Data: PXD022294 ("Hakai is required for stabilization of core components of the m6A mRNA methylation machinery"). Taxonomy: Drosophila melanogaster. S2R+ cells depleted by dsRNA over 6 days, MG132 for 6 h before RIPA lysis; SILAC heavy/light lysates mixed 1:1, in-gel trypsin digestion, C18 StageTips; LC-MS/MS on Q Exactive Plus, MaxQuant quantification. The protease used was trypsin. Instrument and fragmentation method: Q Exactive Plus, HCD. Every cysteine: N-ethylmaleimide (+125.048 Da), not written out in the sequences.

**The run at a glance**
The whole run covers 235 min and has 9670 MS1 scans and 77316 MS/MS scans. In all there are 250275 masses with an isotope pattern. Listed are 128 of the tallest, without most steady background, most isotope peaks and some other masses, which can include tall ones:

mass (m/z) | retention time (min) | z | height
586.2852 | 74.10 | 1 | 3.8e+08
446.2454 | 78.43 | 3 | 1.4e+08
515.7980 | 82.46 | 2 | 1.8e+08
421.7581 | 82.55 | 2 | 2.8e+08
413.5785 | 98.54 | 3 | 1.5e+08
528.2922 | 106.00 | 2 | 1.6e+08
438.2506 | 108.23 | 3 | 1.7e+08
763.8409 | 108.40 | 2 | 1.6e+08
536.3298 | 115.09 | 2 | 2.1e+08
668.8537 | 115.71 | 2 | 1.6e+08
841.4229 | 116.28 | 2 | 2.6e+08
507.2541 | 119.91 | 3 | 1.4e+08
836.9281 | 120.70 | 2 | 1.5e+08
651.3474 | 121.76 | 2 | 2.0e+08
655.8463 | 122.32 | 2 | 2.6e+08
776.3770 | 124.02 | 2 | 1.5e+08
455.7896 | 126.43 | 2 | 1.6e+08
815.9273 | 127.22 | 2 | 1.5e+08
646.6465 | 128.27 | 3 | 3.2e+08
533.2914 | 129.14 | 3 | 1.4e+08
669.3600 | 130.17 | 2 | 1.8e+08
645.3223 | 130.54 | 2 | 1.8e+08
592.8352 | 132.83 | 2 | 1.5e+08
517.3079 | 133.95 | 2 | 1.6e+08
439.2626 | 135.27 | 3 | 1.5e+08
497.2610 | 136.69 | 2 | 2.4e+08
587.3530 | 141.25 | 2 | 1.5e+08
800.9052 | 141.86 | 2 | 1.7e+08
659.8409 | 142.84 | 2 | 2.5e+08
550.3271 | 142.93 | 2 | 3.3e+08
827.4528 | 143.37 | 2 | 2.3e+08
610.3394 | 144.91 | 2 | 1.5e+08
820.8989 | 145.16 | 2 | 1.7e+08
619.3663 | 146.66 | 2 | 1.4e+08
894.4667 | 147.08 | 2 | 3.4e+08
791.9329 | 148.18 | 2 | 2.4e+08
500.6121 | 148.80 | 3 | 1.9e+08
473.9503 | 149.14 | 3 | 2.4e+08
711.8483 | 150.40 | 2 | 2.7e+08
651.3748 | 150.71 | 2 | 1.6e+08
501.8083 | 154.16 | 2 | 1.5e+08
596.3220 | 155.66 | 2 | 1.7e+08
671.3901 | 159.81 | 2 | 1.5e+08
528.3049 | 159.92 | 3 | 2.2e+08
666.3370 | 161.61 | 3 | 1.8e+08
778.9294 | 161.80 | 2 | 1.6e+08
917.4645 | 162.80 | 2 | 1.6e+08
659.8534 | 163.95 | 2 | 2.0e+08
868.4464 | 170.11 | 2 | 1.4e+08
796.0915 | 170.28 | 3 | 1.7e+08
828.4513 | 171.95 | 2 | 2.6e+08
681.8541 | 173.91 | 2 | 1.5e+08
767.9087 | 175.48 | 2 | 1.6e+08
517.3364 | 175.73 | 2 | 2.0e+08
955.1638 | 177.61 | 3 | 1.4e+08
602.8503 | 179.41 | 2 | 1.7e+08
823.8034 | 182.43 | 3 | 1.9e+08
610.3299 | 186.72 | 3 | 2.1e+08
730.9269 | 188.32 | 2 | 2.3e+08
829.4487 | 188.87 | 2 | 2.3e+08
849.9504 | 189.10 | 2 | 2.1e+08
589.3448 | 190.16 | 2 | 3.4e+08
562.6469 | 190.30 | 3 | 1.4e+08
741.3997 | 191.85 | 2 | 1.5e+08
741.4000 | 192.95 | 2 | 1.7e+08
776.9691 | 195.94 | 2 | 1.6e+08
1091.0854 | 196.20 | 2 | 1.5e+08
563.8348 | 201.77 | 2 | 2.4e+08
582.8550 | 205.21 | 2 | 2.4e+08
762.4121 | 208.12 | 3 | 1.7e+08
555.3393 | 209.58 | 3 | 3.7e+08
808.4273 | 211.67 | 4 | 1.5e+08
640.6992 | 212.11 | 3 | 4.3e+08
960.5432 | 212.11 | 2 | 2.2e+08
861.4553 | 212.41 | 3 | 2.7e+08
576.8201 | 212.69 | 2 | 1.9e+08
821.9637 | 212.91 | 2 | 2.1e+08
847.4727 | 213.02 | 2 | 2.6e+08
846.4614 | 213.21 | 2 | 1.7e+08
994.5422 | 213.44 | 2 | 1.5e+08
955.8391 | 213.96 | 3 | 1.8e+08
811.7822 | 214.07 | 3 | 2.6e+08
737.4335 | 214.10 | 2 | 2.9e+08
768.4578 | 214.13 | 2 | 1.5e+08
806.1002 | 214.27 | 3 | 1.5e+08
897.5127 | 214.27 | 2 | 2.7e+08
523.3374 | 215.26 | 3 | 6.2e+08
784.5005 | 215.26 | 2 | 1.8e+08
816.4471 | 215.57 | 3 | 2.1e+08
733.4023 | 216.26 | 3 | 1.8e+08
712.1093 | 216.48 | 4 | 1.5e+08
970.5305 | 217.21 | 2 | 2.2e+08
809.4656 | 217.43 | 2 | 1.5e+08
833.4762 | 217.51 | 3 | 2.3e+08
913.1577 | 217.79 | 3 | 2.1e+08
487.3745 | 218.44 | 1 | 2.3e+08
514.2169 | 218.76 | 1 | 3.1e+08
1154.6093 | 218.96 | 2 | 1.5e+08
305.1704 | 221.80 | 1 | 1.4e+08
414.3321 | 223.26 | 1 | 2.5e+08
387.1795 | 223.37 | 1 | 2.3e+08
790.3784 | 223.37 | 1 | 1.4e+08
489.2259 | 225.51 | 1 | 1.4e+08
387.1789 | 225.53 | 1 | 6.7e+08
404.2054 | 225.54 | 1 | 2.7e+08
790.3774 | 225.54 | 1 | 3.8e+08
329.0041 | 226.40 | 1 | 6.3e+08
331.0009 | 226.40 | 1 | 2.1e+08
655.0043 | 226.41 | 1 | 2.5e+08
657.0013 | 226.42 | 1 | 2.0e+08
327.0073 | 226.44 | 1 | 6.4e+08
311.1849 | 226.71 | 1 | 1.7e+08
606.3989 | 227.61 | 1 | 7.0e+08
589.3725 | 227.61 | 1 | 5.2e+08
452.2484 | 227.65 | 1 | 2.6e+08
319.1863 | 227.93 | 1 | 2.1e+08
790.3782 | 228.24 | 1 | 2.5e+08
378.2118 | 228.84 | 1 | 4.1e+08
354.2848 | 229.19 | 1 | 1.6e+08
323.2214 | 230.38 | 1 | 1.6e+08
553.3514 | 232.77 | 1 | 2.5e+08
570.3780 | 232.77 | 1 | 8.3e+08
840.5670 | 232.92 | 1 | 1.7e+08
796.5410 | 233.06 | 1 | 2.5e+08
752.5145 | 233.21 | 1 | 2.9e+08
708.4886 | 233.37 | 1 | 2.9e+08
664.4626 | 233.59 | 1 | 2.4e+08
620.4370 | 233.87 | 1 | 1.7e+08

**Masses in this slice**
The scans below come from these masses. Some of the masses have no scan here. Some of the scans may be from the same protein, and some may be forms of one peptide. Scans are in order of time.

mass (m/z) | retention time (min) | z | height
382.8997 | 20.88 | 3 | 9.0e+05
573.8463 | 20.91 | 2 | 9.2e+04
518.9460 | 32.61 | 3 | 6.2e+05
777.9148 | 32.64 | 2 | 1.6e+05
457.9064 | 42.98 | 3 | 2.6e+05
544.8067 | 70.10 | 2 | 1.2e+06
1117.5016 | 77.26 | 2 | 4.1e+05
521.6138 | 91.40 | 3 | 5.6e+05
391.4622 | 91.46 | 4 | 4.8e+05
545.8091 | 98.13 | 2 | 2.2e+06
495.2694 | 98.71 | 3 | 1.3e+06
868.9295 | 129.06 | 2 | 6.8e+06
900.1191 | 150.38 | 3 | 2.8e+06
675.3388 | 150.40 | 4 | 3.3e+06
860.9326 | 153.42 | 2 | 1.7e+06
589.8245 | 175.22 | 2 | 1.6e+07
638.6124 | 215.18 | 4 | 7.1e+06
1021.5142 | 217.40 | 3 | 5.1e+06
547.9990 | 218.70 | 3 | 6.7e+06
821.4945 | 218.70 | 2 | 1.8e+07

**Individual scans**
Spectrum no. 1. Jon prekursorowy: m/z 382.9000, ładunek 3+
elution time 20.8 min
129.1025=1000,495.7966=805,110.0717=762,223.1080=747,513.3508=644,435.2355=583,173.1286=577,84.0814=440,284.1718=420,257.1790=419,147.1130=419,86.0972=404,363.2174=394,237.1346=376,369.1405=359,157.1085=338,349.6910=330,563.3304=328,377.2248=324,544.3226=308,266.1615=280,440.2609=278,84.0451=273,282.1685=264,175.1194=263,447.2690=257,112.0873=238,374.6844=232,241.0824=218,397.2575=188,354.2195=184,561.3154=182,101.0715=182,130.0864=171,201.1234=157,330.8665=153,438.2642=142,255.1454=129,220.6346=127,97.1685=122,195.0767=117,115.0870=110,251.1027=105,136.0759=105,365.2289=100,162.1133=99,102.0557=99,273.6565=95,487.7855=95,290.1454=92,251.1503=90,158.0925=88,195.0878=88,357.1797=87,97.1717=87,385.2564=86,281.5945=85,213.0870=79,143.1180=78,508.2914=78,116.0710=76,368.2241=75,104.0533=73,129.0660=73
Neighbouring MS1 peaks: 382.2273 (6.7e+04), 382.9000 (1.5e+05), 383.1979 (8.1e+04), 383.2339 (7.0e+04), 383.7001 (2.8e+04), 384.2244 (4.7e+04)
Top hit: RPPVTRPAPR [99%]
Assigned peaks: 495.7966 [y_9²⁺] | 237.1346 [b_2-NH3] | 157.1085 [y_1-H2O] | 377.2248 [precursor-NH3³⁺] | 440.2609 [y_4] | 175.1194 [y_1] | 447.2690 [y_8²⁺] | 112.0873 [imm. R-NH3] | 354.2195 [b_6²⁺] | 330.8665 [y_9³⁺] | 438.2642 [b_8²⁺] | 255.1454 [y_2-NH3] | 220.6346 [y_4²⁺] | 158.0925 [y_1-NH3]

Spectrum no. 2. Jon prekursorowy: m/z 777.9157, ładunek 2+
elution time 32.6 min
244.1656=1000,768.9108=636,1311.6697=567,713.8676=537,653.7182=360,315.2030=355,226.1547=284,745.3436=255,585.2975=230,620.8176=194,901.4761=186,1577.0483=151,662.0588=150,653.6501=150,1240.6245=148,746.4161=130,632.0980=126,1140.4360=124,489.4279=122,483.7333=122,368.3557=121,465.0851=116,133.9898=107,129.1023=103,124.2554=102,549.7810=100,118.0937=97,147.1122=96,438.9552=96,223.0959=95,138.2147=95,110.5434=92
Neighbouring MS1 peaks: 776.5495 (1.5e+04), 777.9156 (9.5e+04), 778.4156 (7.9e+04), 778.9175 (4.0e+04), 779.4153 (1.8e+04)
Top hit: KPAGTGAAASSGAAAAAPK [90%]
Assigned peaks: 244.1656 [y_2] | 768.9108 [precursor-H2O²⁺] | 1311.6697 [b_17] | 713.8676 [y_18²⁺] | 315.2030 [y_3] | 226.1547 [b_2] | 585.2975 [b_15²⁺] | 620.8176 [b_16²⁺] | 901.4761 [y_11] | 1240.6245 [b_16] | 129.1023 [y_1-H2O] | 549.7810 [b_14²⁺] | 147.1122 [y_1]

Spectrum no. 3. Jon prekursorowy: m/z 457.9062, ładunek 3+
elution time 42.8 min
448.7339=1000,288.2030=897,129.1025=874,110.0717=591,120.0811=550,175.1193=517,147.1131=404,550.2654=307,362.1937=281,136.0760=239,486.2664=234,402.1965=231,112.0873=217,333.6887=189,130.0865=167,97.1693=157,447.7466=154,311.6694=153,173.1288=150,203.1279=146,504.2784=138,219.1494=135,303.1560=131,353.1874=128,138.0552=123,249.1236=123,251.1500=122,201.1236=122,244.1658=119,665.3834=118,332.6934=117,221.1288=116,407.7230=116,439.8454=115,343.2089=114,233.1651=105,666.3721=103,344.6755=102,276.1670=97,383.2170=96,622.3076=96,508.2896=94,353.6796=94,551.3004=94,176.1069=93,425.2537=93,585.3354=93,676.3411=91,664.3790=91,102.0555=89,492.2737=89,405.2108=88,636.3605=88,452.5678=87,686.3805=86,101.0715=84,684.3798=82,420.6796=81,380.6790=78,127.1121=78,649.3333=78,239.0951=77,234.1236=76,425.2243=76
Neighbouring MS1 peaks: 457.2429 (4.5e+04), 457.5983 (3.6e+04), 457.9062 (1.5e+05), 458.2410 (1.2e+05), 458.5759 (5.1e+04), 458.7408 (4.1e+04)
Top hit: KELHNTVM(ox)DLR [99%]
Assigned peaks: 288.2030 [y_2] | 110.0717 [imm. H] | 175.1193 [y_1] | 550.2654 [y_4] | 362.1937 [b_6²⁺] | 486.2664 [y_4-CH4SO] | 112.0873 [imm. R-NH3] | 311.6694 [b_5²⁺] | 303.1560 [b_5-NH3²⁺] | 353.1874 [b_6-H2O²⁺] | 622.3076 [y_10²⁺] | 508.2896 [b_4] | 353.6796 [b_6-NH3²⁺] | 585.3354 [y_5-CH4SO] | 102.0555 [imm. E] | 686.3805 [y_6-CH4SO] | 649.3333 [y_5]

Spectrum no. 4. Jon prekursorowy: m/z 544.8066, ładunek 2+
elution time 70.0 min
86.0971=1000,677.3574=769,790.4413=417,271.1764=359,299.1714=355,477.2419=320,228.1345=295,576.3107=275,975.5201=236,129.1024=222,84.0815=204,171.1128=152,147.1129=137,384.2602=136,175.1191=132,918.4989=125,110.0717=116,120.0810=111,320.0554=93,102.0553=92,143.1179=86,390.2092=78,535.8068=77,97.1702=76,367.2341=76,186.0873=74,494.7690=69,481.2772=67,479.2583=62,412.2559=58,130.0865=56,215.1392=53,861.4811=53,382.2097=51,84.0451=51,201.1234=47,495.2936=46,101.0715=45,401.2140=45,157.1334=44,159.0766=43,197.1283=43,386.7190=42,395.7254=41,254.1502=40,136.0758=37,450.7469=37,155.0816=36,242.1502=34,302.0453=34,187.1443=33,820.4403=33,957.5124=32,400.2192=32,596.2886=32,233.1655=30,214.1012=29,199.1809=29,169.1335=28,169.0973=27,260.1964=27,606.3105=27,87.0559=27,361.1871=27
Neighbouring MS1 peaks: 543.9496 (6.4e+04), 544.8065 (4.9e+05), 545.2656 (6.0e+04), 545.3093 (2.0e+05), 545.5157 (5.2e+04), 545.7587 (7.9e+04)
Top hit: LGGALTVSSQR [99%]
Assigned peaks: 86.0971 [imm. L/I] | 677.3574 [y_6] | 790.4413 [y_7] | 271.1764 [a_4] | 299.1714 [b_4] | 477.2419 [y_4] | 228.1345 [b_3] | 576.3107 [y_5] | 975.5201 [y_10] | 171.1128 [b_2] | 384.2602 [a_5] | 175.1191 [y_1] | 918.4989 [y_9] | 143.1179 [a_2] | 390.2092 [y_3] | 535.8068 [precursor-H2O²⁺] | 186.0873 [internal-GGA] | 479.2583 [y_10-H2O²⁺] | 412.2559 [b_5] | 215.1392 [internal-LT] | 861.4811 [y_8] | 84.0451 [imm. Q-NH3] | 201.1234 [internal-TV] | 495.2936 [b_6-H2O] | 101.0715 [imm. Q] | 197.1283 [internal-LT-H2O] | 386.7190 [y_7-H2O²⁺] | 395.7254 [y_7²⁺] | 450.7469 [y_9-H2O²⁺] | 242.1502 [internal-GAL] | 187.1443 [internal-LT-CO] | 957.5124 [y_10-H2O]

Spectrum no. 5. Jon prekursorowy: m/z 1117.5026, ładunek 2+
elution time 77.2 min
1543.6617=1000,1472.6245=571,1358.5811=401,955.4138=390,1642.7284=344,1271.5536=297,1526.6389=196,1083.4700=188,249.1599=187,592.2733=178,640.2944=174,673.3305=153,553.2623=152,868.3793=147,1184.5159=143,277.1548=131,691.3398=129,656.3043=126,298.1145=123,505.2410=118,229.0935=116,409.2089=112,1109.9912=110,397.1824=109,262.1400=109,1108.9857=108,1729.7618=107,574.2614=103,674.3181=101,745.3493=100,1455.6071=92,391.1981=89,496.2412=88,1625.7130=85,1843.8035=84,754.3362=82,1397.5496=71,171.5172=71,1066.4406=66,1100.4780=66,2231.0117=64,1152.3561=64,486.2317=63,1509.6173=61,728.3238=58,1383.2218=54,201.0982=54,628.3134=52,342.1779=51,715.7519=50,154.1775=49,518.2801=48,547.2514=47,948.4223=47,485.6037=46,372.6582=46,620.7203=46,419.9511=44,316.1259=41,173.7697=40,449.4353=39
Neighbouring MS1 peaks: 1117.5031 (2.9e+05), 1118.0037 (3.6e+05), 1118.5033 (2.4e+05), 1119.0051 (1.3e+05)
Top hit: YLNNSVANSSTQSNNSGSFDK [99%]
Assigned peaks: 1543.6617 [y_15] | 1472.6245 [y_14] | 1358.5811 [y_13] | 955.4138 [y_9] | 1642.7284 [y_16] | 1271.5536 [y_12] | 1526.6389 [y_15-NH3] | 1083.4700 [y_10] | 249.1599 [a_2] | 592.2733 [b_5] | 640.2944 [y_6] | 673.3305 [b_6-H2O] | 553.2623 [y_5] | 868.3793 [y_8] | 1184.5159 [y_11] | 277.1548 [b_2] | 691.3398 [b_6] | 298.1145 [internal-NNS-H2O] | 505.2410 [b_4] | 229.0935 [internal-NN] | 409.2089 [y_3] | 262.1400 [y_2] | 1108.9857 [precursor-NH3²⁺] | 1729.7618 [y_17] | 574.2614 [b_5-H2O] | 674.3181 [b_6-NH3] | 745.3493 [b_7-NH3] | 1455.6071 [y_14-NH3] | 391.1981 [b_3] | 496.2412 [y_4] | 1625.7130 [y_16-NH3] | 1843.8035 [y_18] | 754.3362 [y_7] | 1066.4406 [y_10-NH3] | 201.0982 [internal-NN-CO] | 342.1779 [internal-LNN] | 316.1259 [internal-NNS]

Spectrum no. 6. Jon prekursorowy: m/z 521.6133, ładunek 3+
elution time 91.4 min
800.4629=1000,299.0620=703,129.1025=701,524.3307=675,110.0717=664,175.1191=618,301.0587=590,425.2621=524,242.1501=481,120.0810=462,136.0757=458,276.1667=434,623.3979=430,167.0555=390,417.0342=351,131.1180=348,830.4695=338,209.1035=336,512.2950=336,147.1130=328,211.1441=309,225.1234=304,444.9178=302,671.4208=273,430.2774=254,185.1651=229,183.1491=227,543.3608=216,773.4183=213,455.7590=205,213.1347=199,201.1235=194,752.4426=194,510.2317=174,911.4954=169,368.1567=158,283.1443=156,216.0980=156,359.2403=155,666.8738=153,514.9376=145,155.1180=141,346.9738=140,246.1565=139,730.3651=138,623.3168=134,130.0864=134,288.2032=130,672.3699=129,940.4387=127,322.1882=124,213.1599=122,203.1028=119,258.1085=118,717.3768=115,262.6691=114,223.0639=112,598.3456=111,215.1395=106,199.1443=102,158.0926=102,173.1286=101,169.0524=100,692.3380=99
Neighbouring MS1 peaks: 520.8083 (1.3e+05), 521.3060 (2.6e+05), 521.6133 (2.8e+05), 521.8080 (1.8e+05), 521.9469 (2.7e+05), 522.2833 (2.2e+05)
Top hit: TEHAALSTEVVHLR [99%]
Assigned peaks: 524.3307 [y_4] | 110.0717 [imm. H] | 175.1191 [y_1] | 425.2621 [y_3] | 623.3979 [y_5] | 444.9178 [y_12³⁺] | 213.1347 [y_3²⁺] | 752.4426 [y_6] | 510.2317 [b_5] | 368.1567 [b_3] | 666.8738 [y_12²⁺] | 623.3168 [b_6] | 288.2032 [y_2] | 940.4387 [b_9] | 203.1028 [a_2] | 262.6691 [y_4²⁺] | 598.3456 [y_11²⁺] | 158.0926 [y_1-NH3] | 692.3380 [b_7-H2O]

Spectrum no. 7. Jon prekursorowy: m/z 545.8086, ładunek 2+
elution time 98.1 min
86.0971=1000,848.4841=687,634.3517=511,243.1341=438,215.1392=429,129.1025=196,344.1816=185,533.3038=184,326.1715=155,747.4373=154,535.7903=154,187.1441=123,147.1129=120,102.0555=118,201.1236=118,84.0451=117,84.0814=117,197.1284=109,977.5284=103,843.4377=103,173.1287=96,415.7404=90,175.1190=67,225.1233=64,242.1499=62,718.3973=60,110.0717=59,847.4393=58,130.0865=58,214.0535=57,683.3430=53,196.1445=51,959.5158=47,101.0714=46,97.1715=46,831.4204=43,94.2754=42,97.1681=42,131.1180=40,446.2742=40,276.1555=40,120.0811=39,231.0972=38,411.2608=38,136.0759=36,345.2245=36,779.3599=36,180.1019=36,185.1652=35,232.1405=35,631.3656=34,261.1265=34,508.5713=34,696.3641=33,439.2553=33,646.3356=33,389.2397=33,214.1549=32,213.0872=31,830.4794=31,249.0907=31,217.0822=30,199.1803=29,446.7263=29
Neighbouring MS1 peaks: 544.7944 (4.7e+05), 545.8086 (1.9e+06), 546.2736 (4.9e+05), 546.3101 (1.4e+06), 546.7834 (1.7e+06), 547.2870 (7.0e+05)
Top hit: IETITSTLGR [99%]
Assigned peaks: 86.0971 [imm. L/I] | 848.4841 [y_8] | 634.3517 [y_6] | 243.1341 [b_2] | 215.1392 [a_2] | 344.1816 [b_3] | 533.3038 [y_5] | 326.1715 [b_3-H2O] | 747.4373 [y_7] | 102.0555 [imm. E] | 84.0451 [imm. E-H2O] | 977.5284 [y_9] | 415.7404 [y_8-H2O²⁺] | 175.1190 [y_1] | 225.1233 [b_2-H2O] | 959.5158 [y_9-H2O] | 446.2742 [y_4] | 231.0972 [internal-ET] | 345.2245 [y_3] | 232.1405 [y_2] | 439.2553 [b_4-H2O] | 213.0872 [internal-ET-H2O] | 830.4794 [y_8-H2O]

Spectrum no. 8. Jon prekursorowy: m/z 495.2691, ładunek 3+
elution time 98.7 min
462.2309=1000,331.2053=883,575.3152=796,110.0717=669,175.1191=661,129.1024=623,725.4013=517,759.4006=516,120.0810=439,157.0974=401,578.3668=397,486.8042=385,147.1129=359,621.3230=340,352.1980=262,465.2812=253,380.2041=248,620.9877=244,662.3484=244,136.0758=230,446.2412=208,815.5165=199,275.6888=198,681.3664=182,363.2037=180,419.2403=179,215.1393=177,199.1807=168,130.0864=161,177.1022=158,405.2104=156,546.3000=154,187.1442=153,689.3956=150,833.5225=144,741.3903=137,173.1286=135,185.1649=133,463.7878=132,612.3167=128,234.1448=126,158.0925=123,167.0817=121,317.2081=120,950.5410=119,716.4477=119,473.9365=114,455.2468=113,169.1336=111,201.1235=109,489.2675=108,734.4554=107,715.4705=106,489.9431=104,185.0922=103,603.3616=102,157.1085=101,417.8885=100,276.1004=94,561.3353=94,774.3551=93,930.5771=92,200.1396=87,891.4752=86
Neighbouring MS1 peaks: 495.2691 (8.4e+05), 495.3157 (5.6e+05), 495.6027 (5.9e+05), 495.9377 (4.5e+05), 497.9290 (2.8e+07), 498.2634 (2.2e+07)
Top hit: LTHLLM(ox)PSLGGNSK [99%]
Assigned peaks: 462.2309 [y_5] | 575.3152 [y_6] | 110.0717 [imm. H] | 129.1024 [y_1-H2O] | 725.4013 [b_6] | 759.4006 [y_8] | 157.0974 [internal-PS-CO] | 578.3668 [b_5] | 147.1129 [y_1] | 352.1980 [b_3] | 465.2812 [b_4] | 380.2041 [y_8²⁺] | 662.3484 [y_7] | 446.2412 [b_8-H2O²⁺] | 363.2037 [b_6²⁺] | 215.1393 [b_2] | 130.0864 [y_1-NH3] | 405.2104 [y_4] | 187.1442 [a_2] | 741.3903 [y_8-H2O] | 173.1286 [internal-SL-CO] | 234.1448 [y_2] | 167.0817 [internal-PS-H2O] | 473.9365 [precursor-CH4SO³⁺] | 455.2468 [b_8²⁺] | 201.1235 [internal-SL] | 489.2675 [precursor-H2O³⁺] | 185.0922 [internal-PS] | 891.4752 [b_8-H2O]

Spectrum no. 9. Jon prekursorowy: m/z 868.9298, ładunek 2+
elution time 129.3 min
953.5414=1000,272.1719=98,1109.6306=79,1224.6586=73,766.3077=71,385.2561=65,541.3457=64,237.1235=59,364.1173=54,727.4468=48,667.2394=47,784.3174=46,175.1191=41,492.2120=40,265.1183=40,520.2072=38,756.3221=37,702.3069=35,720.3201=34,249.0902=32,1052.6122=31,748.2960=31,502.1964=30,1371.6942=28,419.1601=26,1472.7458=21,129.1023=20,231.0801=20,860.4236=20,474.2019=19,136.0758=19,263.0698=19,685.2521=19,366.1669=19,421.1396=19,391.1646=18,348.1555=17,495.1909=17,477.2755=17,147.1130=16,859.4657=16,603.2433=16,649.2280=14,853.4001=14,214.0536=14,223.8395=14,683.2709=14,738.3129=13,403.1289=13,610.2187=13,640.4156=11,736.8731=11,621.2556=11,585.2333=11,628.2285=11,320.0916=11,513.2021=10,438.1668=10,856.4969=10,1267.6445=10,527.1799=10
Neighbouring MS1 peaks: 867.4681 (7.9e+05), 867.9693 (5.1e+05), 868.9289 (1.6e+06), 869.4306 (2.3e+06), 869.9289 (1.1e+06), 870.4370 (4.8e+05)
Top hit: TYTM(ox)DGVPESVGVIPR [99%]
Assigned peaks: 953.5414 [y_9] | 272.1719 [y_2] | 1109.6306 [y_11] | 1224.6586 [y_12] | 766.3077 [b_7-H2O] | 385.2561 [y_3] | 541.3457 [y_5] | 237.1235 [a_2] | 364.1173 [internal-TM(ox)D] | 727.4468 [y_7] | 667.2394 [b_6-H2O] | 784.3174 [b_7] | 175.1191 [y_1] | 265.1183 [b_2] | 756.3221 [a_7] | 720.3201 [b_7-CH4SO] | 249.0902 [internal-TM(ox)] | 1052.6122 [y_10] | 1371.6942 [y_13] | 419.1601 [internal-M(ox)DGV] | 1472.7458 [y_14] | 231.0801 [internal-TM(ox)-H2O] | 860.4236 [precursor-NH3²⁺] | 136.0758 [imm. Y] | 263.0698 [internal-M(ox)D] | 685.2521 [b_6] | 366.1669 [b_3] | 421.1396 [internal-TM(ox)DG] | 348.1555 [b_3-H2O] | 495.1909 [b_4-H2O] | 477.2755 [y_9²⁺] | 610.2187 [b_5-H2O] | 640.4156 [y_6] | 736.8731 [y_14²⁺] | 621.2556 [b_6-CH4SO] | 628.2285 [b_5] | 320.0916 [internal-M(ox)DG] | 513.2021 [b_4] | 856.4969 [y_8] | 527.1799 [internal-YTM(ox)D]

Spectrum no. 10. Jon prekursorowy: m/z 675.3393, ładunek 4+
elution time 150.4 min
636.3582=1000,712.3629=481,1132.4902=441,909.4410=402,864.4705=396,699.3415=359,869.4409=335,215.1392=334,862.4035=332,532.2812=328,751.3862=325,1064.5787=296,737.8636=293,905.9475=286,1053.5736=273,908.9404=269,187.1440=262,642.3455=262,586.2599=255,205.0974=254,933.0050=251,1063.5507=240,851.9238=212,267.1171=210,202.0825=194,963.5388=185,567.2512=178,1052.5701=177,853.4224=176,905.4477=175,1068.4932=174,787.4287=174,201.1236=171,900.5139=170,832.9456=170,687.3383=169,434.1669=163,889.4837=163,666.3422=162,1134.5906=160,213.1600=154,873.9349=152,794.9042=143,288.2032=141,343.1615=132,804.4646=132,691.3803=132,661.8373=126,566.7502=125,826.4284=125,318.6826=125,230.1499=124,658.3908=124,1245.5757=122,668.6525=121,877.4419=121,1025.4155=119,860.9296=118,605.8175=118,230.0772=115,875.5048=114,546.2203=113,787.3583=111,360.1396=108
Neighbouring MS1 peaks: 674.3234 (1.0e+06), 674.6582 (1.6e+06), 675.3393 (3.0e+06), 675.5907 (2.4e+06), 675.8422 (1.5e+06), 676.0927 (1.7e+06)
Top hit: NNKNDIYVSNITEETVLDPNHLR [99%]
Assigned peaks: 636.3582 [y_5] | 712.3629 [y_12²⁺] | 909.4410 [b_16-NH3²⁺] | 864.4705 [y_7] | 699.3415 [b_6] | 869.4409 [y_15²⁺] | 862.4035 [b_7] | 751.3862 [y_6] | 1064.5787 [y_9] | 908.9404 [b_16-H2O²⁺] | 586.2599 [b_5] | 963.5388 [y_8] | 288.2032 [y_2] | 343.1615 [internal-NDI] | 661.8373 [y_11²⁺] | 318.6826 [y_5²⁺] | 860.9296 [y_15-NH3²⁺] | 360.1396 [internal-TEE]

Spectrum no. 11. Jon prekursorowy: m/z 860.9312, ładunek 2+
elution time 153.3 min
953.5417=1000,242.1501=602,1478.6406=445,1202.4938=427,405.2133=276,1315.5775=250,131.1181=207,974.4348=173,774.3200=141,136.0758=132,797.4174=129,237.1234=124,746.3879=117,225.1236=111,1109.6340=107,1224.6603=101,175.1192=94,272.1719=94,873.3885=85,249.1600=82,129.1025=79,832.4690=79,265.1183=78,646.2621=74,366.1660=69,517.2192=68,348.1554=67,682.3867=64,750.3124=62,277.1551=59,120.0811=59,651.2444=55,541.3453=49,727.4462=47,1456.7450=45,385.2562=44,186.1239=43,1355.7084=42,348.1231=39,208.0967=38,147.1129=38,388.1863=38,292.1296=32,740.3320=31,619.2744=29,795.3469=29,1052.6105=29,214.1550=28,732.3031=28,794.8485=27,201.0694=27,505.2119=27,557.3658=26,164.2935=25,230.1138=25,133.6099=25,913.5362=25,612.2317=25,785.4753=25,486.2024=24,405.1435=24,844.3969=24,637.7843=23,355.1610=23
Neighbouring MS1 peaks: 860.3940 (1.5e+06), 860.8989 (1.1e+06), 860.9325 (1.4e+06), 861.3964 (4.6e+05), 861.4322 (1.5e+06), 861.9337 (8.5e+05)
Compared with scan 9, this peptide measures about 16.00 Da lighter. Recurring here: scan 9's y_2, y_3, y_5, y_7, y_9, y_10, y_11 and y_12. Moved by the same mass: scan 9's b_5 to 612.2317, y_13 to 1355.7084, y_14 to 1456.7450.
Top hit: TYTMDGVPESVGVIPR [99%]
Assigned peaks: 953.5417 [y_9] | 136.0758 [imm. Y] | 237.1234 [a_2] | 1109.6340 [y_11] | 1224.6603 [y_12] | 175.1192 [y_1] | 272.1719 [y_2] | 265.1183 [b_2] | 366.1660 [b_3] | 348.1554 [b_3-H2O] | 750.3124 [b_7-H2O] | 651.2444 [b_6-H2O] | 541.3453 [y_5] | 727.4462 [y_7] | 1456.7450 [y_14] | 385.2562 [y_3] | 1355.7084 [y_13] | 348.1231 [internal-TMD] | 1052.6105 [y_10] | 612.2317 [b_5] | 405.1435 [internal-TMDG]
Likely interfering peptide: LQYLCTVQENCR, charge 2, m/z 860.40; its peaks: 242.1501 [b_2] | 405.2133 [b_3] | 517.2192 [y_3] | 646.2621 [y_4] | 774.3200 [y_5] | 873.3885 [y_6] | 974.4348 [y_7] | 1202.4938 [y_8] | 1315.5775 [y_9] | 1478.6406 [y_10]

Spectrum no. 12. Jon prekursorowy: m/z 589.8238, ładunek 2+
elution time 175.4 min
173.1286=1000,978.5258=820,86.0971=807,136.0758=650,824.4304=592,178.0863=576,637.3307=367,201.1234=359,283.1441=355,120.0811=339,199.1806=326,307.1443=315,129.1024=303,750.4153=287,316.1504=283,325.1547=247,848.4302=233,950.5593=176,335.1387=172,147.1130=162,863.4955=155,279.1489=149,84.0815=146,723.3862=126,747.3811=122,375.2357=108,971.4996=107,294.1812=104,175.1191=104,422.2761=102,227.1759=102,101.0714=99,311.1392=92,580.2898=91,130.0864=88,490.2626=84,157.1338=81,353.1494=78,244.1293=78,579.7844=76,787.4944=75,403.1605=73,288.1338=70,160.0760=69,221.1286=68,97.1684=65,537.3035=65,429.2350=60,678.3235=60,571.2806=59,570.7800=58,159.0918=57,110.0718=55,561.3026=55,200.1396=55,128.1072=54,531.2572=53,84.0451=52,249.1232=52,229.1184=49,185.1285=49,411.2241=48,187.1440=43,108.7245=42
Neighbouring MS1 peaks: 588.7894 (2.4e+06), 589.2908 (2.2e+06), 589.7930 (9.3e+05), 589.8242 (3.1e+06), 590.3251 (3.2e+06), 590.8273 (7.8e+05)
Top hit: TVDLLFDSIR [99%]
Assigned peaks: 173.1286 [a_2] | 978.5258 [y_8] | 86.0971 [imm. L/I] | 637.3307 [y_5] | 201.1234 [b_2] | 120.0811 [imm. F] | 199.1806 [internal-LL-CO] | 750.4153 [y_6] | 316.1504 [b_3] | 863.4955 [y_7] | 375.2357 [y_3] | 175.1191 [y_1] | 227.1759 [internal-LL] | 490.2626 [y_4] | 429.2350 [b_4] | 229.1184 [internal-DL] | 411.2241 [b_4-H2O]

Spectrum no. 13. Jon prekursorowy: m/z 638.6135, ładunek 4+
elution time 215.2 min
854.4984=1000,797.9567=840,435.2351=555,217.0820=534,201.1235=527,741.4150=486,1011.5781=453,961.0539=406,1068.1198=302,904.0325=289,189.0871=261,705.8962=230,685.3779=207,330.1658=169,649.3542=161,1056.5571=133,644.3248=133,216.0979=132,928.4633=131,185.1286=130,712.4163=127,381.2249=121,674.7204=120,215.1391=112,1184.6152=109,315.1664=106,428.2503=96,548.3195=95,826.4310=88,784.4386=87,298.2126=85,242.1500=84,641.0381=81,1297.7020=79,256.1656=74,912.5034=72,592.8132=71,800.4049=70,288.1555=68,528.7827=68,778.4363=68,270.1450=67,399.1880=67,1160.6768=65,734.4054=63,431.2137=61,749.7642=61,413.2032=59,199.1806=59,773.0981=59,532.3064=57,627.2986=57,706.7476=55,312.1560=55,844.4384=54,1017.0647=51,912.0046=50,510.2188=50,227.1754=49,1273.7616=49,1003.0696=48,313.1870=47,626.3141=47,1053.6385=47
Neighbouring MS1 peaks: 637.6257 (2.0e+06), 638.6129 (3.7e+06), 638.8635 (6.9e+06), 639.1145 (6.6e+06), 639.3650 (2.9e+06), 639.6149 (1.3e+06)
Top hit: SLSELTNVILALLQKQDHIPYR [99%]
Assigned peaks: 854.4984 [y_14²⁺] | 797.9567 [y_13²⁺] | 435.2351 [y_3] | 217.0820 [internal-SE] | 201.1235 [b_2] | 741.4150 [y_12²⁺] | 1011.5781 [y_17²⁺] | 961.0539 [y_16²⁺] | 1068.1198 [y_18²⁺] | 904.0325 [y_15²⁺] | 189.0871 [internal-SE-CO] | 705.8962 [y_11²⁺] | 685.3779 [y_5] | 330.1658 [internal-LSE] | 649.3542 [y_10²⁺] | 1056.5571 [y_8] | 216.0979 [internal-TN] | 928.4633 [y_7] | 185.1286 [internal-LA] | 712.4163 [y_18³⁺] | 674.7204 [y_17³⁺] | 215.1391 [internal-LT] | 1184.6152 [y_9] | 315.1664 [internal-TNV] | 428.2503 [internal-LTNV] | 548.3195 [y_4] | 826.4310 [b_8-H2O] | 784.4386 [y_20³⁺] | 298.2126 [internal-ILA] | 242.1500 [internal-LQ] | 641.0381 [y_16³⁺] | 1297.7020 [y_10] | 592.8132 [y_9²⁺] | 800.4049 [y_6] | 288.1555 [b_3] | 528.7827 [y_8²⁺] | 270.1450 [b_3-H2O] | 399.1880 [b_4-H2O] | 431.2137 [internal-SELT] | 199.1806 [internal-IL-CO] | 532.3064 [y_13³⁺] | 312.1560 [internal-LSE-H2O] | 844.4384 [b_8] | 227.1754 [internal-IL] | 1003.0696 [y_17-NH3²⁺]

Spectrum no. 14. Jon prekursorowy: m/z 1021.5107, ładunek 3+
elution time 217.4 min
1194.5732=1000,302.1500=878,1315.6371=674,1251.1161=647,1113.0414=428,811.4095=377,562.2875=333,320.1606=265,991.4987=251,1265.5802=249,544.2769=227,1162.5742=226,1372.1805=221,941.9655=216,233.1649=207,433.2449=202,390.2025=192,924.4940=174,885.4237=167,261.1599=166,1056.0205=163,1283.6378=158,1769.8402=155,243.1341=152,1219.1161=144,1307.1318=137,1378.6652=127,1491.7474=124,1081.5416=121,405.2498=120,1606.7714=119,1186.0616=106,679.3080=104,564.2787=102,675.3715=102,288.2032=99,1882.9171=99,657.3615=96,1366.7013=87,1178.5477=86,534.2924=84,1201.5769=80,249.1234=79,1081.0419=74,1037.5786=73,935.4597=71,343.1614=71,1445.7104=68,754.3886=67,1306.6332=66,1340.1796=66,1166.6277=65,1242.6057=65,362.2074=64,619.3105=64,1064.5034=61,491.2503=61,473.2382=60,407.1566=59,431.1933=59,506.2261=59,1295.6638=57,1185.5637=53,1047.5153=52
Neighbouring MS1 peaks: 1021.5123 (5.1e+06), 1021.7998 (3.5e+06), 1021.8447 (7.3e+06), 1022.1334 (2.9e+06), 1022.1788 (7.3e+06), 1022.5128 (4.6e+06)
Top hit: ATFLEIYNEVLYDLLSNEQKDM(ox)EIR [99%]
Assigned peaks: 1194.5732 [y_19²⁺] | 302.1500 [b_3-H2O] | 1315.6371 [y_21²⁺] | 1251.1161 [y_20²⁺] | 1113.0414 [y_18²⁺] | 562.2875 [b_5] | 320.1606 [b_3] | 991.4987 [y_16²⁺] | 1265.5802 [y_10] | 544.2769 [b_5-H2O] | 1162.5742 [b_10-H2O] | 1372.1805 [y_22²⁺] | 941.9655 [y_15²⁺] | 233.1649 [internal-FL-CO] | 433.2449 [b_4] | 390.2025 [internal-FLE] | 885.4237 [y_14²⁺] | 261.1599 [internal-FL] | 1056.0205 [y_17²⁺] | 1283.6378 [y_21-CH4SO²⁺] | 1769.8402 [y_14] | 243.1341 [internal-LE] | 1219.1161 [y_20-CH4SO²⁺] | 1307.1318 [y_21-NH3²⁺] | 1378.6652 [y_11] | 1491.7474 [y_12] | 1081.5416 [y_18-CH4SO²⁺ M+1] | 405.2498 [a_4] | 1606.7714 [y_13] | 1186.0616 [y_19-NH3²⁺] | 679.3080 [y_5] | 564.2787 [y_4] | 675.3715 [b_6] | 288.2032 [y_2] | 1882.9171 [y_15] | 657.3615 [b_6-H2O] | 1178.5477 [y_9] | 534.2924 [a_5] | 1201.5769 [y_10-CH4SO] | 249.1234 [internal-TF] | 1081.0419 [y_18-CH4SO²⁺] | 935.4597 [y_7] | 343.1614 [internal-NEV] | 1445.7104 [y_23²⁺] | 1306.6332 [y_21-H2O²⁺] | 1340.1796 [y_22-CH4SO²⁺] | 1242.6057 [y_20-NH3²⁺] | 362.2074 [internal-TFL] | 1064.5034 [y_8] | 491.2503 [internal-TFLE] | 407.1566 [internal-YNE] | 506.2261 [internal-YNEV] | 1185.5637 [y_19-H2O²⁺] | 1047.5153 [y_17-NH3²⁺]

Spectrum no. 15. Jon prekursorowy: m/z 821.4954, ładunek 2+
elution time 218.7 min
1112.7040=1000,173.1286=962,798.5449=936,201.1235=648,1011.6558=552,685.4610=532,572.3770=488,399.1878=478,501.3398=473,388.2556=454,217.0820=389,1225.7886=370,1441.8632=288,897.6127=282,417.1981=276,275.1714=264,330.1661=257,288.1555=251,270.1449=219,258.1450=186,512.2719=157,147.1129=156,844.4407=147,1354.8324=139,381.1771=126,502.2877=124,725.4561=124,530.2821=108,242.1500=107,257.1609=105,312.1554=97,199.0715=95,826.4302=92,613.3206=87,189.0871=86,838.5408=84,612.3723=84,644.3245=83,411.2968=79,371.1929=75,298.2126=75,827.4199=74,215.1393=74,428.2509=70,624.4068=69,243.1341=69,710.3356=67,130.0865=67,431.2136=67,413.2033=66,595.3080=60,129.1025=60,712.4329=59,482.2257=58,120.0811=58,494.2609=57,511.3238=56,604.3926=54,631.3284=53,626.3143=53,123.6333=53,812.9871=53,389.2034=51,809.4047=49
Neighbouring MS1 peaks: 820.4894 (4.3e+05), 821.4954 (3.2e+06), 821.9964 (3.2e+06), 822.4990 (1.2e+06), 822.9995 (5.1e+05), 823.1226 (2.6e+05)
Relative to scan 13, this peptide measures about 909.45 Da lighter. The peaks in common include that scan's b_2, b_3 and b_8. Shifted by that mass: that scan's y_8 to 147.1129 (y_1 here), y_9 to 275.1714 (y_2 here), y_10 to 388.2556 (y_3 here).
Top hit: SLSELTNVILALLQK [99%]
Assigned peaks: 1112.7040 [y_10] | 173.1286 [a_2] | 798.5449 [y_7] | 201.1235 [b_2] | 1011.6558 [y_9] | 685.4610 [y_6] | 572.3770 [y_5] | 399.1878 [b_4-H2O] | 501.3398 [y_4] | 388.2556 [y_3] | 217.0820 [internal-SE] | 1225.7886 [y_11] | 1441.8632 [y_13] | 897.6127 [y_8] | 417.1981 [b_4] | 275.1714 [y_2] | 330.1661 [internal-LSE] | 288.1555 [b_3] | 270.1449 [b_3-H2O] | 258.1450 [y_2-NH3] | 512.2719 [b_5-H2O] | 147.1129 [y_1] | 844.4407 [b_8] | 1354.8324 [y_12] | 502.2877 [a_5] | 530.2821 [b_5] | 242.1500 [internal-LQ] | 257.1609 [y_2-H2O] | 312.1554 [internal-LSE-H2O] | 199.0715 [internal-SE-H2O] | 826.4302 [b_8-H2O] | 613.3206 [b_6-H2O] | 189.0871 [internal-SE-CO] | 411.2968 [internal-ILAL] | 298.2126 [internal-ILA] | 827.4199 [b_8-NH3] | 215.1393 [internal-LT] | 428.2509 [internal-LTNV] | 243.1341 [internal-EL] | 130.0865 [y_1-NH3] | 431.2136 [internal-SELT] | 129.1025 [y_1-H2O] | 712.4329 [y_13-H2O²⁺] | 604.3926 [y_11-H2O²⁺] | 631.3284 [b_6] | 812.9871 [precursor-NH3²⁺] | 389.2034 [a_4]

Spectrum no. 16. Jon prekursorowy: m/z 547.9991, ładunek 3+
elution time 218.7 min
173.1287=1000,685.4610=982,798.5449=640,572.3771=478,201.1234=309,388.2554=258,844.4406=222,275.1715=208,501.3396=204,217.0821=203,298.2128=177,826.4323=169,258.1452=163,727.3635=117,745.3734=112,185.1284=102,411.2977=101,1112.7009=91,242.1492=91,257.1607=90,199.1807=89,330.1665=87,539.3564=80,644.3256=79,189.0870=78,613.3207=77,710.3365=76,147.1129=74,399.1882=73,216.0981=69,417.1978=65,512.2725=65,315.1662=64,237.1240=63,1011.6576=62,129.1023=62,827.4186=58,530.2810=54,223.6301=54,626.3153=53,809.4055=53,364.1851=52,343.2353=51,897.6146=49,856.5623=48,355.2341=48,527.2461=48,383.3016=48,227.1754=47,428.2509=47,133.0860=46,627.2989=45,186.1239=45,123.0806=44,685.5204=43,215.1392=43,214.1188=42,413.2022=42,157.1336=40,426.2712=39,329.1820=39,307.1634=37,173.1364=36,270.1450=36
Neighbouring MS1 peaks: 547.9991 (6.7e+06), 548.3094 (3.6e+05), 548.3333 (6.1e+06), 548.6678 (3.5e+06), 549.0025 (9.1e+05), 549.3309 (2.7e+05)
Same neutral mass as scan 15, in a different charge state and at about the same time. Shared peaks include that scan's y_3, y_4, y_5, y_6, y_7, y_8, y_9 and y_10.
Top hit: SLSELTNVILALLQK [99%]
Assigned peaks: 173.1287 [a_2] | 685.4610 [y_6] | 798.5449 [y_7] | 572.3771 [y_5] | 201.1234 [b_2] | 388.2554 [y_3] | 844.4406 [b_8] | 275.1715 [y_2] | 501.3396 [y_4] | 217.0821 [internal-SE] | 298.2128 [internal-ILA] | 826.4323 [b_8-H2O] | 258.1452 [y_2-NH3] | 727.3635 [b_7-H2O] | 745.3734 [b_7] | 185.1284 [internal-LA] | 411.2977 [internal-ILAL] | 1112.7009 [y_10] | 242.1492 [internal-LQ] | 257.1607 [y_2-H2O] | 199.1807 [internal-IL-CO] | 330.1665 [internal-LSE] | 189.0870 [internal-SE-CO] | 613.3207 [b_6-H2O] | 147.1129 [y_1] | 399.1882 [b_4-H2O] | 216.0981 [internal-TN] | 417.1978 [b_4] | 512.2725 [b_5-H2O] | 315.1662 [internal-TNV] | 1011.6576 [y_9] | 129.1023 [y_1-H2O] | 827.4186 [b_8-NH3] | 530.2810 [b_5] | 343.2353 [y_6²⁺] | 897.6146 [y_8] | 355.2341 [internal-LLQ] | 227.1754 [internal-IL] | 428.2509 [internal-LTNV] | 186.1239 [internal-NV-CO] | 215.1392 [internal-LT] | 214.1188 [internal-NV] | 157.1336 [internal-LA-CO] | 426.2712 [internal-ALLQ] | 329.1820 [internal-LTN] | 270.1450 [b_3-H2O]

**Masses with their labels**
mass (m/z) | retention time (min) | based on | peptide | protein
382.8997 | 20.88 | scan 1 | RPPVTRPAPR | ncd
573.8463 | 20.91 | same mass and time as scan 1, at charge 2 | RPPVTRPAPR | ncd
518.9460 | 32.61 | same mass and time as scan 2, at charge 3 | KPAGTGAAASSGAAAAAPK | ncd
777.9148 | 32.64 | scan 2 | KPAGTGAAASSGAAAAAPK | ncd
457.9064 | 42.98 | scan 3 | KELHNTVM(ox)DLR | ncd
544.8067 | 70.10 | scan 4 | LGGALTVSSQR | ncd
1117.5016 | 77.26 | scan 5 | YLNNSVANSSTQSNNSGSFDK | ncd
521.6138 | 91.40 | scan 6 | TEHAALSTEVVHLR | ncd
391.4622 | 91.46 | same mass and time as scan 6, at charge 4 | TEHAALSTEVVHLR | ncd
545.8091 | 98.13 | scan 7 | IETITSTLGR | ncd
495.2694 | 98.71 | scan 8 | LTHLLM(ox)PSLGGNSK | ncd
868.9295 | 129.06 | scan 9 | TYTM(ox)DGVPESVGVIPR | ncd
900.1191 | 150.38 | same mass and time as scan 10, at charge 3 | NNKNDIYVSNITEETVLDPNHLR | ncd
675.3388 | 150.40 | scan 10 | NNKNDIYVSNITEETVLDPNHLR | ncd
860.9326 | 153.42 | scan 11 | TYTMDGVPESVGVIPR | ncd
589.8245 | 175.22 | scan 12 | TVDLLFDSIR | ncd
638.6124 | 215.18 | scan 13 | SLSELTNVILALLQKQDHIPYR | ncd
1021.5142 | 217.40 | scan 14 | ATFLEIYNEVLYDLLSNEQKDM(ox)EIR | ncd
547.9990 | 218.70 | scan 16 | SLSELTNVILALLQK | ncd
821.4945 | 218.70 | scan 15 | SLSELTNVILALLQK | ncd

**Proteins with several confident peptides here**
- Scans 1, 2, 3, 4, 5, 6, 7, 8, 9, 10, 11, 12, 13, 14, 15 and 16: 14 peptides of Protein claret segregational (ncd, P20480). These scans cover residues 125-135, 152-161, 170-188, 265-274, 291-304, 336-346, 441-466, 479-503, 507-529, 602-623, 627-640 and 680-700 of its 700 residues.